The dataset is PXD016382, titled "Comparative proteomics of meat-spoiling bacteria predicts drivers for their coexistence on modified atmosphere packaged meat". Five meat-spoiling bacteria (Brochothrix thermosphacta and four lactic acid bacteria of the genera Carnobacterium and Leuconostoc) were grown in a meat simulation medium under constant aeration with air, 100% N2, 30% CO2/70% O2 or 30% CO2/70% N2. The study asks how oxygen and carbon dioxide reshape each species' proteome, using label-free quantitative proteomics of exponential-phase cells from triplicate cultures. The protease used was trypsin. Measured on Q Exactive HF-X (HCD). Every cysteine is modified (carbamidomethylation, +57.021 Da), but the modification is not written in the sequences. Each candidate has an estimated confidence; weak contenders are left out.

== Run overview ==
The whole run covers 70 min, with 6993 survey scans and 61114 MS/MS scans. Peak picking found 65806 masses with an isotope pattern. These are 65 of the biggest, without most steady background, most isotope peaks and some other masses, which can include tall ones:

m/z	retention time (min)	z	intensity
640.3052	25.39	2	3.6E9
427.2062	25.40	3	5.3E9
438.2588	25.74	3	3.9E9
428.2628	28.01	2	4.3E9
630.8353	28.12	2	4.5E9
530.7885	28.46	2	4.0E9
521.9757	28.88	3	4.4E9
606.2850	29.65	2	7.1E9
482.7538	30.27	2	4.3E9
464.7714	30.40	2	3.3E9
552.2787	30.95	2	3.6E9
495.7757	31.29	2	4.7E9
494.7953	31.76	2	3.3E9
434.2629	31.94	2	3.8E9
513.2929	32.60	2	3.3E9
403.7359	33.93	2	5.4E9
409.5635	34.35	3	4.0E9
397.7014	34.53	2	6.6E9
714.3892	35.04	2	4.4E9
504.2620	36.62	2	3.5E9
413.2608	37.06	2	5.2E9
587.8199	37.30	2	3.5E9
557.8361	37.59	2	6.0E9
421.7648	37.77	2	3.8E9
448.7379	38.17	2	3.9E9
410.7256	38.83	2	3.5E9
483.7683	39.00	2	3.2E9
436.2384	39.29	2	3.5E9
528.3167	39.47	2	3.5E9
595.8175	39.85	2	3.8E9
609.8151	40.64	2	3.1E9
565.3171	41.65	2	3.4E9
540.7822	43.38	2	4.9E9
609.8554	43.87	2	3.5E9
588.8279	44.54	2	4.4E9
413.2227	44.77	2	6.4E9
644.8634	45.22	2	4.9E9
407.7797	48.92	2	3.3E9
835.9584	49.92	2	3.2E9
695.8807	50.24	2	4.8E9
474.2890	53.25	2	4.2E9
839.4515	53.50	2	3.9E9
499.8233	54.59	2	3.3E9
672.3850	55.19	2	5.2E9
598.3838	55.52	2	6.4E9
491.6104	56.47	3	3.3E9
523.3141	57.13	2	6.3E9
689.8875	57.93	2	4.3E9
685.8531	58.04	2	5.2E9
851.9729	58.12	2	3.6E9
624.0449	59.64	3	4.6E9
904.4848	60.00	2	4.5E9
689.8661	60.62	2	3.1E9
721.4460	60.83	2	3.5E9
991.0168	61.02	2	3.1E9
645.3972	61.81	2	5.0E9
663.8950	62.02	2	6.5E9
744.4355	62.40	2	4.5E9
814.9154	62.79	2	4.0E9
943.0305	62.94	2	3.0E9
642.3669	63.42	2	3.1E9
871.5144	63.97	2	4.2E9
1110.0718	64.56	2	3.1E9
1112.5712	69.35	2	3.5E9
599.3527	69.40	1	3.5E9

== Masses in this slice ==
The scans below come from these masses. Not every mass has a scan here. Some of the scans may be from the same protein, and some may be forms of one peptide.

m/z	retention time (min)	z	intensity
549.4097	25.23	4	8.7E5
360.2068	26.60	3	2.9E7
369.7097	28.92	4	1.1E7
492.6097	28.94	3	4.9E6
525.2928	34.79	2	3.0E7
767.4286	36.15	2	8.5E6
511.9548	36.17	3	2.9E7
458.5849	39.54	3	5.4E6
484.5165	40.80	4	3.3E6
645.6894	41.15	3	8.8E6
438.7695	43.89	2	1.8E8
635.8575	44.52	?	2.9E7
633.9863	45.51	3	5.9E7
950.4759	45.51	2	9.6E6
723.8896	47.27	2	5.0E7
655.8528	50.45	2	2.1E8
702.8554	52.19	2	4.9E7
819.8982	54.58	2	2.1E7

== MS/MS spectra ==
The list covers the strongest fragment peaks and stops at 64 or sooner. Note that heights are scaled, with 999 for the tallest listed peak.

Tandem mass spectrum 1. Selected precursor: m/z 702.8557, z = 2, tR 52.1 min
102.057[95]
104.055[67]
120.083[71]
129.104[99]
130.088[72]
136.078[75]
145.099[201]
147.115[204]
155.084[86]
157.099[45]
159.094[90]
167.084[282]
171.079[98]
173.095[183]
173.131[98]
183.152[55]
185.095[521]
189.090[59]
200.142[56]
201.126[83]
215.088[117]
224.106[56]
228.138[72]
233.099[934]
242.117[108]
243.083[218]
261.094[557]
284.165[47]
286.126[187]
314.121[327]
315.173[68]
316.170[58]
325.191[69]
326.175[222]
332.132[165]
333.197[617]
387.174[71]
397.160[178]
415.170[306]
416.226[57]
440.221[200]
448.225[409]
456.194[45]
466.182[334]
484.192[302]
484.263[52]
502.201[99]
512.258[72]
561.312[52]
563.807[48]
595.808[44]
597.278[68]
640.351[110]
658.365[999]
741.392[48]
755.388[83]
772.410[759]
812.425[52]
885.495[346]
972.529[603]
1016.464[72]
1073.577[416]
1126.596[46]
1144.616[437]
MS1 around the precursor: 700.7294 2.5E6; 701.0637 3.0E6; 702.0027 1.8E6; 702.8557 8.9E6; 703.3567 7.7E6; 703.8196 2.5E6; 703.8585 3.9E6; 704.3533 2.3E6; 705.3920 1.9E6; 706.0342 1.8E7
Top candidate: EMATSINPIDWK
ID confidence: 99%
Other contenders: n/a
Protein: NADPH:quinone reductase (CKN69_06035, A0A2R8A2Q5)
Peak annotations: 102.057 a1; 104.055 imm. M; 129.104 y1-H2O; 130.088 y1-NH3; 145.099 internal AT-CO; 147.115 y1; 155.084 internal AT-H2O; 159.094 imm. W; 171.079 internal TS-H2O; 173.095 internal AT; 173.131 internal SI-CO; 189.090 internal TS; 200.142 internal IN-CO; 201.126 internal SI; 228.138 internal IN; 233.099 a2; 243.083 b2-H2O; 261.094 b2; 314.121 b3-H2O; 315.173 internal SIN; 316.170 y2-NH3; 325.191 internal INP; 326.175 internal PID; 332.132 b3; 333.197 y2; 415.170 b4-H2O; 440.221 internal NPID; 448.225 y3; 502.201 b5-H2O; 512.258 internal PIDW; 561.312 y4; 563.807 y10-H2O++; 640.351 y5-H2O; 658.365 y5; 755.388 y6-NH3; 772.410 y6; 885.495 y7; 972.529 y8; 1073.577 y9; 1126.596 y10-H2O; 1144.616 y10

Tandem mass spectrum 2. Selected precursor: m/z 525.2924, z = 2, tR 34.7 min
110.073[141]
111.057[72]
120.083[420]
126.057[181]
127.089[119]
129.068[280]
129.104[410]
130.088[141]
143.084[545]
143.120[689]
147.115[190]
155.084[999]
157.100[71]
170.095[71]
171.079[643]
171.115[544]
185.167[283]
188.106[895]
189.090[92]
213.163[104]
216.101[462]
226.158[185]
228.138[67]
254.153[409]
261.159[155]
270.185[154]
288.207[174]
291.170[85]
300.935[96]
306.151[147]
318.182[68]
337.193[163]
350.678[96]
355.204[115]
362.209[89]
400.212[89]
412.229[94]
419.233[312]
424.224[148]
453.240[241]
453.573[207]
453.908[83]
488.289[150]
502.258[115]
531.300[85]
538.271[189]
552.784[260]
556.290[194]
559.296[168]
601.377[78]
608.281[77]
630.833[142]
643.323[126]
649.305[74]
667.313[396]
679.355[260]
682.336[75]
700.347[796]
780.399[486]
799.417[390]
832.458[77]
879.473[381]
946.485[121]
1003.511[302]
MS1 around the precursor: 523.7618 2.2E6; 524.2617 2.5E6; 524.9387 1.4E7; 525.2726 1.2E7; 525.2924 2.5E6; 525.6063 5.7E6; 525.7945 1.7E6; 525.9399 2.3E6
Top candidate: AVVIENYGGK
ID confidence: 99%
Other contenders: n/a
Protein: NADPH:quinone reductase (CKN69_06035, A0A2R8A2Q5)
Peak annotations: 129.104 y1-H2O; 130.088 y1-NH3; 143.120 a2; 147.115 y1; 171.115 b2; 261.159 y3; 270.185 b3; 424.224 y4; 538.271 y5; 649.305 y6-H2O; 667.313 y6; 780.399 y7; 879.473 y8

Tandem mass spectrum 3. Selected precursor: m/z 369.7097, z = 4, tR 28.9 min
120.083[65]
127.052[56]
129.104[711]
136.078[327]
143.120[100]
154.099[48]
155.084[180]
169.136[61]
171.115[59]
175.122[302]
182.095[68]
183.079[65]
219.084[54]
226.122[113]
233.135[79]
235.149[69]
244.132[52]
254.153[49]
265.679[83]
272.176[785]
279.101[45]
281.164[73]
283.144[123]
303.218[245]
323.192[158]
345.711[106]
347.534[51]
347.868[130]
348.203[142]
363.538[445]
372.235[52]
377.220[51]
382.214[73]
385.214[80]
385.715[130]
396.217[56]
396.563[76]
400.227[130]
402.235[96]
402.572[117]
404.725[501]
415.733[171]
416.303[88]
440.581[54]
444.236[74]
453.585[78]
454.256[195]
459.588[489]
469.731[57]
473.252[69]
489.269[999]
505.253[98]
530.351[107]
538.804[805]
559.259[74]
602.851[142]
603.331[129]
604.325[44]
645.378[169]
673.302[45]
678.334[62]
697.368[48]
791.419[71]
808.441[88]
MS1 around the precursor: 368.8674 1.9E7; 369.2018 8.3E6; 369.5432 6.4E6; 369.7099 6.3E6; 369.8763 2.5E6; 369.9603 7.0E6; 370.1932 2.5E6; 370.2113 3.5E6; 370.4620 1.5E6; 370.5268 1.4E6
Top candidate: VGDKVFARPETTR
ID confidence: 99%
Other contenders: n/a
Protein: NADPH:quinone reductase (CKN69_06035, A0A2R8A2Q5)
Peak annotations: 120.083 imm. F; 129.104 a2; 175.122 y1; 244.132 a3; 377.220 y3; 382.214 b4-H2O; 400.227 b4; 402.235 y10+++; 402.572 y10+++ M+1; 415.733 y7++; 440.581 y11+++; 459.588 y12+++; 489.269 y8++; 538.804 y9++; 602.851 y10++
Probable second peptide in the scan: QAVYDNIKR [z=3] - 303.218 y2; 416.303 y3; 530.351 y4; 645.378 y5; 808.441 y6

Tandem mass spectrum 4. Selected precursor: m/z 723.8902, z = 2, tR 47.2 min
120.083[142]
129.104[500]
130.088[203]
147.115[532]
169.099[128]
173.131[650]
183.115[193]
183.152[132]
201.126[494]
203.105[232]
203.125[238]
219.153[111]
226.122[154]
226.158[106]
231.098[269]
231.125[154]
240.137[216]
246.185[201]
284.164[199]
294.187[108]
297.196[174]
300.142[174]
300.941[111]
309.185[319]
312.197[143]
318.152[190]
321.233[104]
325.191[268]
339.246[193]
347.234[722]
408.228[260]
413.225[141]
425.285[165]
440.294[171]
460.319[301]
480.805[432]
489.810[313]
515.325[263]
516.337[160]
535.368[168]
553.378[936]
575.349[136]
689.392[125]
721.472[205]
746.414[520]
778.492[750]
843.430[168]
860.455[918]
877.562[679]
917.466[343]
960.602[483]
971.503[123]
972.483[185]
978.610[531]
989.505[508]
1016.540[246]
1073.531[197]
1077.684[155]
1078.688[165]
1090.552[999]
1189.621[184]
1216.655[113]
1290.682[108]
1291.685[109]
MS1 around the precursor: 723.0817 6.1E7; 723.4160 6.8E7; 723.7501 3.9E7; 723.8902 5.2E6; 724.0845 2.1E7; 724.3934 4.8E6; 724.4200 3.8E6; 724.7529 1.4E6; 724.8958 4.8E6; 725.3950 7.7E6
Top candidate: MVSIVGETDPALSK
ID confidence: 99%
Other contenders: n/a
Protein: NADPH:quinone reductase (CKN69_06035, A0A2R8A2Q5)
Peak annotations: 129.104 y1-H2O; 130.088 y1-NH3; 147.115 y1; 203.125 a2; 300.142 b3-H2O; 318.152 b3; 347.234 y3; 413.225 b4-H2O; 515.325 y5; 860.455 y8; 917.466 y9; 1016.540 y10; 1216.655 y12
Probable second peptide in the scan: KPITIPAGVTVTENGNDITVK [z=3] - 226.158 b2; 246.185 y2; 339.246 b3; 440.294 b4; 460.319 y4; 553.378 b5; 575.349 y5; 689.392 y6; 721.472 b7; 746.414 y7; 778.492 b8; 877.562 b9; 978.610 b10; 989.505 y9; 1077.684 b11; 1090.552 y10; 1189.621 y11

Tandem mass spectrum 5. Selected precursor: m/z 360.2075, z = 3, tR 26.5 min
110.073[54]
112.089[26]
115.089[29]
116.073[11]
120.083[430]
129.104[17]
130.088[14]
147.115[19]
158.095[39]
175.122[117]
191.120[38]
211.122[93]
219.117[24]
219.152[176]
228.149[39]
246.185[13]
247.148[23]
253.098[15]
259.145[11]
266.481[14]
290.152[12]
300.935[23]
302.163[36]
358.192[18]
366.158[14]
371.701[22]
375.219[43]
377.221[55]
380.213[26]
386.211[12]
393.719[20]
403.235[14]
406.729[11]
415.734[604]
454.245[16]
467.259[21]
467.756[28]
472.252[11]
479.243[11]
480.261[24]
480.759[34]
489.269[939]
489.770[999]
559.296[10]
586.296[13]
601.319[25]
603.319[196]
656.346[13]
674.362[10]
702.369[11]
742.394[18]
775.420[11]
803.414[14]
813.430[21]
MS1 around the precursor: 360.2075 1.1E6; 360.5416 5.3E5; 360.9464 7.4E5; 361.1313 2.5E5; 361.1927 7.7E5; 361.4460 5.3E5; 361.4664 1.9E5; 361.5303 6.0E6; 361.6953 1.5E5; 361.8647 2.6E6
Top candidate: VFARPETTR picked at isotope +2
ID confidence: 99%
Other contenders: n/a
Protein: NADPH:quinone reductase (CKN69_06035, A0A2R8A2Q5)
Peak annotations: 112.089 imm. R-NH3; 120.083 imm. F; 158.095 y1-NH3; 175.122 y1; 191.120 internal FA-CO; 219.117 internal FA; 219.152 a2; 228.149 internal AR; 247.148 b2; 259.145 y2-NH3; 302.163 y5++; 371.701 y6-NH3++; 375.219 internal FAR; 377.221 y3; 380.213 y6++; 406.729 y7-H2O++; 415.734 y7++; 454.245 internal ARPE; 480.261 y8-H2O++; 480.759 y8-NH3++; 489.269 y8++; 489.770 y8++ M+1; 586.296 y5-NH3; 603.319 y5; 742.394 y6-NH3; 813.430 y7-NH3

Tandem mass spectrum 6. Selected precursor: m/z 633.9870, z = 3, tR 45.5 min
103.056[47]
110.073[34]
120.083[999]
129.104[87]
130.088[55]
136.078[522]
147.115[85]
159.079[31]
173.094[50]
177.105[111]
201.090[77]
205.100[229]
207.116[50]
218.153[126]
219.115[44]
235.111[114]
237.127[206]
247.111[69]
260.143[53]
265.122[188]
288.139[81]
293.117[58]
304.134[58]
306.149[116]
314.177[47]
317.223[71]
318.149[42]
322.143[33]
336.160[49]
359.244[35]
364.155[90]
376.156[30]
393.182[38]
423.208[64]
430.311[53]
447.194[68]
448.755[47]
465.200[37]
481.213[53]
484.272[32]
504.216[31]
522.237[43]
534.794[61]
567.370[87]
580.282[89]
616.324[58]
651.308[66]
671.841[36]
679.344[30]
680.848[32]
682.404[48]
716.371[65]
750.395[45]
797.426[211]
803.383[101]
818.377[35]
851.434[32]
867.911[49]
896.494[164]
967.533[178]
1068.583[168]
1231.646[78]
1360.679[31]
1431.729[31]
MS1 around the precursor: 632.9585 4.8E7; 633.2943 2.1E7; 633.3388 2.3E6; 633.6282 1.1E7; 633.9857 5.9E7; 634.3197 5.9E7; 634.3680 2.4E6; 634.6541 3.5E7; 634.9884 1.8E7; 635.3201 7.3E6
Top candidate: FGTYAEYTAVDDHLVAK
ID confidence: 99%
Other contenders: n/a
Protein: NADPH:quinone reductase (CKN69_06035, A0A2R8A2Q5)
Peak annotations: 110.073 imm. H; 120.083 imm. F; 129.104 y1-H2O; 130.088 y1-NH3; 136.078 imm. Y; 147.115 y1; 159.079 internal GT; 173.094 internal TA; 177.105 a2; 201.090 internal AE; 205.100 b2; 207.116 internal YA-CO; 218.153 y2; 235.111 internal YA; 237.127 internal TY-CO; 247.111 internal TY-H2O; 265.122 internal TY; 288.139 b3-H2O; 293.117 internal EY; 304.134 internal GTY-H2O; 306.149 b3; 317.223 y3; 318.149 internal TYA-H2O; 322.143 internal GTY; 336.160 internal TYA; 364.155 internal YAE; 393.182 internal GTYA; 430.311 y4; 448.755 y8++; 481.213 internal DDHL; 484.272 y9++; 522.237 b5-H2O; 534.794 y10++; 567.370 y5; 616.324 y11++; 671.841 y12-H2O++; 680.848 y12++; 682.404 y6; 716.371 y13++; 797.426 y7; 896.494 y8; 967.533 y9; 1068.583 y10; 1231.646 y11; 1360.679 y12; 1431.729 y13

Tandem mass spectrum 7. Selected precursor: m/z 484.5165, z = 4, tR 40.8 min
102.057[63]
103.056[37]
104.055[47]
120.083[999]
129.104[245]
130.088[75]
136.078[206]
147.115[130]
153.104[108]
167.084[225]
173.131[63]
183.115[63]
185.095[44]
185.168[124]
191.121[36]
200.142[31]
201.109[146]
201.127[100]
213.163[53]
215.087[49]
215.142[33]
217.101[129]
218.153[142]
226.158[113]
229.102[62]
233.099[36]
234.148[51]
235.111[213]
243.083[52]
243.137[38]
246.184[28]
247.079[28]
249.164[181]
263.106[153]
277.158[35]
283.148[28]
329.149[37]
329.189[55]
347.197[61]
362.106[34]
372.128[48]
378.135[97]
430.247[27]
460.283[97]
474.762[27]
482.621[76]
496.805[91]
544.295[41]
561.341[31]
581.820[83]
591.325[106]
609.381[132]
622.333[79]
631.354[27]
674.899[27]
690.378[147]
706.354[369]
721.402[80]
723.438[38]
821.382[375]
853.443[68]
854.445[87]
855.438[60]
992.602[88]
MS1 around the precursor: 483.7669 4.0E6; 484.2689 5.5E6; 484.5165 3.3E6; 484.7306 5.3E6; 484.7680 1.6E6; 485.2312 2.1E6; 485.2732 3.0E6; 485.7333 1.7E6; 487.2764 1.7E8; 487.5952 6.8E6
Top candidate: EMEVPMPKPTAHQVIVK picked at isotope +1
ID confidence: 90%
Other contenders: n/a
Protein: NADPH:quinone reductase (CKN69_06035, A0A2R8A2Q5)
Peak annotations: 102.057 a1; 104.055 imm. M; 129.104 y1-H2O; 130.088 y1-NH3; 147.115 y1; 233.099 a2; 243.083 b2-H2O; 246.184 y2; 372.128 b3-H2O; 482.621 y13+++; 496.805 y9++; 609.381 y11++; 674.899 y12++; 992.602 y9

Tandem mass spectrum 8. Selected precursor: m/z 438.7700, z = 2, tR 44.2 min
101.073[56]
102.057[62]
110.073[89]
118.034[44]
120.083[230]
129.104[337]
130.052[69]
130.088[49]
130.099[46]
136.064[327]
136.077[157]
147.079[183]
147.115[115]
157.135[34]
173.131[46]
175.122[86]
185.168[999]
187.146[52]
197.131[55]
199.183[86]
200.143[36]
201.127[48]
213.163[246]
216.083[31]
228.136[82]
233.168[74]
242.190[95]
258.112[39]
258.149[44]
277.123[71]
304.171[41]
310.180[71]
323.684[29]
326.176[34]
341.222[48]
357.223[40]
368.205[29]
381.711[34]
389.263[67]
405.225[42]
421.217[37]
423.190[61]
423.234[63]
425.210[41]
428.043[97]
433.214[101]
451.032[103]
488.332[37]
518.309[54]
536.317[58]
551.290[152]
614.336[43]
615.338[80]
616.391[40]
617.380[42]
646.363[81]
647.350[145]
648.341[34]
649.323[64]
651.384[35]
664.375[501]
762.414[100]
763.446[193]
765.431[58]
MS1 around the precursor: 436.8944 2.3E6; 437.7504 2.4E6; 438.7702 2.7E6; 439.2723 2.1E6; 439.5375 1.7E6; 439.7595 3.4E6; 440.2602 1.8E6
Top candidate: LVQIFEK
ID confidence: 65%
Other contenders: n/a
Protein: Cell division protein FtsA (ftsA, A0A5F0MCU1), if the peptide is right
Peak annotations: 101.073 imm. Q; 102.057 imm. E; 120.083 imm. F; 129.104 y1-H2O; 130.088 y1-NH3; 147.115 y1; 185.168 a2; 200.143 internal VQ-CO; 213.163 b2; 228.136 internal VQ; 258.149 y2-H2O; 277.123 internal FE; 323.684 y5-H2O++; 341.222 b3; 423.234 y3; 518.309 y4-H2O; 536.317 y4; 646.363 y5-H2O; 647.350 y5-NH3; 664.375 y5; 763.446 y6

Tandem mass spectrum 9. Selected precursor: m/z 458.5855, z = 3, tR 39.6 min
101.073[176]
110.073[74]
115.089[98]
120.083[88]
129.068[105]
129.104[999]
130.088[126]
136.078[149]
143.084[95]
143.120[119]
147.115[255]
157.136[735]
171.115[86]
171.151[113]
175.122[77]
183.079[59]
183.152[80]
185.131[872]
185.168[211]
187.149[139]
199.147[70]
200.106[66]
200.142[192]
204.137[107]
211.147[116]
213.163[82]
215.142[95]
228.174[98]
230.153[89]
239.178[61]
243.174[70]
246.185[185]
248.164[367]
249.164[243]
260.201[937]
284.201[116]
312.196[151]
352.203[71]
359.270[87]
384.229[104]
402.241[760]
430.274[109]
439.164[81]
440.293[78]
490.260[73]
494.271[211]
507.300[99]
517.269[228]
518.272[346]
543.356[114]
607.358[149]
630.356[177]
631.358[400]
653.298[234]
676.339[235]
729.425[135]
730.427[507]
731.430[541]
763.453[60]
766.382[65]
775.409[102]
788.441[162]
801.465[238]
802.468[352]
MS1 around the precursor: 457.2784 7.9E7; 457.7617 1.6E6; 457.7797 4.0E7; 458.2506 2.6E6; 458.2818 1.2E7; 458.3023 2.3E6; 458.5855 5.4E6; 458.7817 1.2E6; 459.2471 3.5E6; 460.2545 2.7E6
Top candidate: unknown

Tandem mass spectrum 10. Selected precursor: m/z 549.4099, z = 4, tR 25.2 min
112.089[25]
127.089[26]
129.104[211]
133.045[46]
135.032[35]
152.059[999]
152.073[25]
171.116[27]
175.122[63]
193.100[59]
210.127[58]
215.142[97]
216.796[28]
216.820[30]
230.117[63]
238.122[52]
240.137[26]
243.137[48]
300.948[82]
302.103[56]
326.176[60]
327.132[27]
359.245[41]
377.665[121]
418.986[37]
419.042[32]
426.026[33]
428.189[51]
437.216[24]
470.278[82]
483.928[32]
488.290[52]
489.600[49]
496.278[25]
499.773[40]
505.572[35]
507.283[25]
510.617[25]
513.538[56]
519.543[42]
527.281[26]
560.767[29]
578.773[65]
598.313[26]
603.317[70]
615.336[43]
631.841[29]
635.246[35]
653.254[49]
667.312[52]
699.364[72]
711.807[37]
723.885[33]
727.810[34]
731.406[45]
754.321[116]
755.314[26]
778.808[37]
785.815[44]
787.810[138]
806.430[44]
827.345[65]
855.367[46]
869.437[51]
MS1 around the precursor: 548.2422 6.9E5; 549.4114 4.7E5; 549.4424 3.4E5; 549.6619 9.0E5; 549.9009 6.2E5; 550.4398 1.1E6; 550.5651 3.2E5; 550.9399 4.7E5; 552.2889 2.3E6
Top candidate: unknown

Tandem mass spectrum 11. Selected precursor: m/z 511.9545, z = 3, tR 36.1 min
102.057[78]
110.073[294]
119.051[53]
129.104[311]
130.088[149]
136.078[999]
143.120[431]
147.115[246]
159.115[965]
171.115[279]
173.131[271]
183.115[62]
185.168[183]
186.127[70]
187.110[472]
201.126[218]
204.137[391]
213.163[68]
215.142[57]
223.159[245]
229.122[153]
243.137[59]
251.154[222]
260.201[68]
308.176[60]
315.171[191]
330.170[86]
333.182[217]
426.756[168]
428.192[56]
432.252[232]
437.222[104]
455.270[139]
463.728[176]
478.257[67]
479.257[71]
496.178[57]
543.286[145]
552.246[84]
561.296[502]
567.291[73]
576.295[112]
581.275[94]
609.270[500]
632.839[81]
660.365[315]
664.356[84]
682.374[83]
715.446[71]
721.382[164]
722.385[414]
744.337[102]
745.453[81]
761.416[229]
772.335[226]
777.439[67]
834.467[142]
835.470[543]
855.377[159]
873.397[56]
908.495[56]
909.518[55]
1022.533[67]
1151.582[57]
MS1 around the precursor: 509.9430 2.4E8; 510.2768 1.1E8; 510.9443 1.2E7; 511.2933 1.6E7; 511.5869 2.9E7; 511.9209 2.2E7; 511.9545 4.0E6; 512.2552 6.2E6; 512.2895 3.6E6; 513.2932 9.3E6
Compared with scan 2, this peptide measures about 484.27 Da heavier. Recurring here: that scan's b2 and y1. Shifted by that mass: that scan's y4 to 908.495 (y8 here), y5 to 1022.533 (y9 here), y6 to 1151.582 (y10 here).
Top candidate: AVVIENYGGKDQLK
ID confidence: 99%
Other contenders: n/a
Protein: NADPH:quinone reductase (CKN69_06035, A0A2R8A2Q5)
Peak annotations: 102.057 imm. E; 129.104 y1-H2O; 130.088 y1-NH3; 136.078 imm. Y; 143.120 a2; 147.115 y1; 171.115 b2; 260.201 y2; 567.291 y10-H2O++; 576.295 y10++; 632.839 y11++; 682.374 y12++; 908.495 y8; 1022.533 y9; 1151.582 y10
Probable second peptide in the scan: HIGEDGYTVEVEGK [z=3] - 204.137 y2; 251.154 b2; 308.176 b3; 333.182 y3; 432.252 y4; 437.222 b4; 552.246 b5; 561.296 y5; 609.270 b6; 660.365 y6; 761.416 y7; 772.335 b7

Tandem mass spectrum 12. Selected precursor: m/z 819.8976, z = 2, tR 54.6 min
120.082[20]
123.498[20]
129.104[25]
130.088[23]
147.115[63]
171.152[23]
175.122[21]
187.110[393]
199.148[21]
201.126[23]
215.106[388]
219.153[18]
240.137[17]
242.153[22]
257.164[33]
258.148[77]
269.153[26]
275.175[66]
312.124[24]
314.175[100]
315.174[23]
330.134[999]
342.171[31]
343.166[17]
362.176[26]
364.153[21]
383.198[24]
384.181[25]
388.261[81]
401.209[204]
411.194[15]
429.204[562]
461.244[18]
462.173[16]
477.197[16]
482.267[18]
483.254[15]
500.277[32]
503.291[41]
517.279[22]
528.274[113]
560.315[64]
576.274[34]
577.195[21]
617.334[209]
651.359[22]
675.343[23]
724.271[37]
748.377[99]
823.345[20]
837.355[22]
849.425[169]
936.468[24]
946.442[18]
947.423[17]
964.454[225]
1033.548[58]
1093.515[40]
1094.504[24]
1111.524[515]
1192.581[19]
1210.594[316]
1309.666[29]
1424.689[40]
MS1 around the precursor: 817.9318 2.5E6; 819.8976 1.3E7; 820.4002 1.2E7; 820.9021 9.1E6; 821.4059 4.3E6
Top candidate: DVDVVFDTMGGDIQK
ID confidence: 99%
Other contenders: n/a
Protein: NADPH:quinone reductase (CKN69_06035, A0A2R8A2Q5)
Peak annotations: 120.082 imm. F; 129.104 y1-H2O; 130.088 y1-NH3; 147.115 y1; 171.152 internal VV-CO; 187.110 a2; 199.148 internal VV; 215.106 b2; 242.153 internal IQ; 257.164 y2-H2O; 258.148 y2-NH3; 275.175 y2; 312.124 b3-H2O; 314.175 internal VDV; 330.134 b3; 343.166 internal GGDI; 362.176 internal VFD; 364.153 internal FDT; 388.261 y3; 401.209 a4; 411.194 b4-H2O; 429.204 b4; 461.244 internal DVVF; 500.277 a5; 503.291 y4; 528.274 b5; 560.315 y5; 617.334 y6; 675.343 b6; 748.377 y7; 849.425 y8; 946.442 y9-H2O; 947.423 y9-NH3; 964.454 y9; 1093.515 y10-H2O; 1094.504 y10-NH3; 1111.524 y10; 1192.581 y11-H2O; 1210.594 y11; 1309.666 y12; 1424.689 y13

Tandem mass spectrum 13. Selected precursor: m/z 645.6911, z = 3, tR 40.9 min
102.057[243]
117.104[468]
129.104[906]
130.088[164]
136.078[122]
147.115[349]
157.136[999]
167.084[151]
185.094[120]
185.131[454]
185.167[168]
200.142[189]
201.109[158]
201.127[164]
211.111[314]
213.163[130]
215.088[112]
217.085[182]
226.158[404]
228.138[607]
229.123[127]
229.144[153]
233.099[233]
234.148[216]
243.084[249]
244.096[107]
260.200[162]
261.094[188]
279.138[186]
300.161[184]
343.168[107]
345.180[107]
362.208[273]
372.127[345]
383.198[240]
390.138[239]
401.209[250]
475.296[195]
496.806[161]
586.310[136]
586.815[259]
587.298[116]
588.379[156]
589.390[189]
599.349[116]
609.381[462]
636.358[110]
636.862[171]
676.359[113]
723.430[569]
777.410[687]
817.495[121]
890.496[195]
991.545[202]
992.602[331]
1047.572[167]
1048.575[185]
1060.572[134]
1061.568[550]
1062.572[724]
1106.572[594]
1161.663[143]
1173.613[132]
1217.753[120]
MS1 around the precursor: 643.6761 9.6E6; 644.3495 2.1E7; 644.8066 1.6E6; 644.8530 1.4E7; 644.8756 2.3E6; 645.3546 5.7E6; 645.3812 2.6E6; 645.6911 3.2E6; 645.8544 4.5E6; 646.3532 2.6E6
Top candidate: EMEVPMPKPTAHQVIVK picked at isotope +1
ID confidence: 90%
Other contenders: n/a
Protein: NADPH:quinone reductase (CKN69_06035, A0A2R8A2Q5)
Peak annotations: 102.057 a1; 129.104 y1-H2O; 130.088 y1-NH3; 147.115 y1; 233.099 a2; 243.084 b2-H2O; 261.094 b2; 372.127 b3-H2O; 390.138 b3; 496.806 y9++; 609.381 y11++; 723.430 y13++; 992.602 y9; 1217.753 y11

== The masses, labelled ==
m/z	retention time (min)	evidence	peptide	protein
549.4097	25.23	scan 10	not assigned	-
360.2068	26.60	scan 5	VFARPETTR picked at isotope +2	NADPH:quinone reductase (A0A2R8A2Q5)
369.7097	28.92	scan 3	VGDKVFARPETTR	NADPH:quinone reductase (A0A2R8A2Q5)
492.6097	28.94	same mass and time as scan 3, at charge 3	VGDKVFARPETTR	NADPH:quinone reductase (A0A2R8A2Q5)
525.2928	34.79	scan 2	AVVIENYGGK	NADPH:quinone reductase (A0A2R8A2Q5)
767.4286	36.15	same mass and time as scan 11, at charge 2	AVVIENYGGKDQLK	NADPH:quinone reductase (A0A2R8A2Q5)
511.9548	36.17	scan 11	AVVIENYGGKDQLK	NADPH:quinone reductase (A0A2R8A2Q5)
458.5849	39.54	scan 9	not assigned	-
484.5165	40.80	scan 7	EMEVPMPKPTAHQVIVK picked at isotope +1	NADPH:quinone reductase (A0A2R8A2Q5)
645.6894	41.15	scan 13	EMEVPMPKPTAHQVIVK picked at isotope +1	NADPH:quinone reductase (A0A2R8A2Q5)
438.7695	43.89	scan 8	LVQIFEK (uncertain)	ftsA, if the peptide is right
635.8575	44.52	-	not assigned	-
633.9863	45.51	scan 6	FGTYAEYTAVDDHLVAK	NADPH:quinone reductase (A0A2R8A2Q5)
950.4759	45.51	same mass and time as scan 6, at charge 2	FGTYAEYTAVDDHLVAK	NADPH:quinone reductase (A0A2R8A2Q5)
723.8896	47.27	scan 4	MVSIVGETDPALSK	NADPH:quinone reductase (A0A2R8A2Q5)
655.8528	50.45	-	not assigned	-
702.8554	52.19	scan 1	EMATSINPIDWK	NADPH:quinone reductase (A0A2R8A2Q5)
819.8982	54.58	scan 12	DVDVVFDTMGGDIQK	NADPH:quinone reductase (A0A2R8A2Q5)

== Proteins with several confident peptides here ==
- Scans 1, 2, 3, 4, 5, 6, 7, 11, 12 and 13: 9 peptides of NADPH:quinone reductase (CKN69_06035, A0A2R8A2Q5). These scans cover residues 3-45, 83-112, 206-220 and 233-246 of its 313 residues.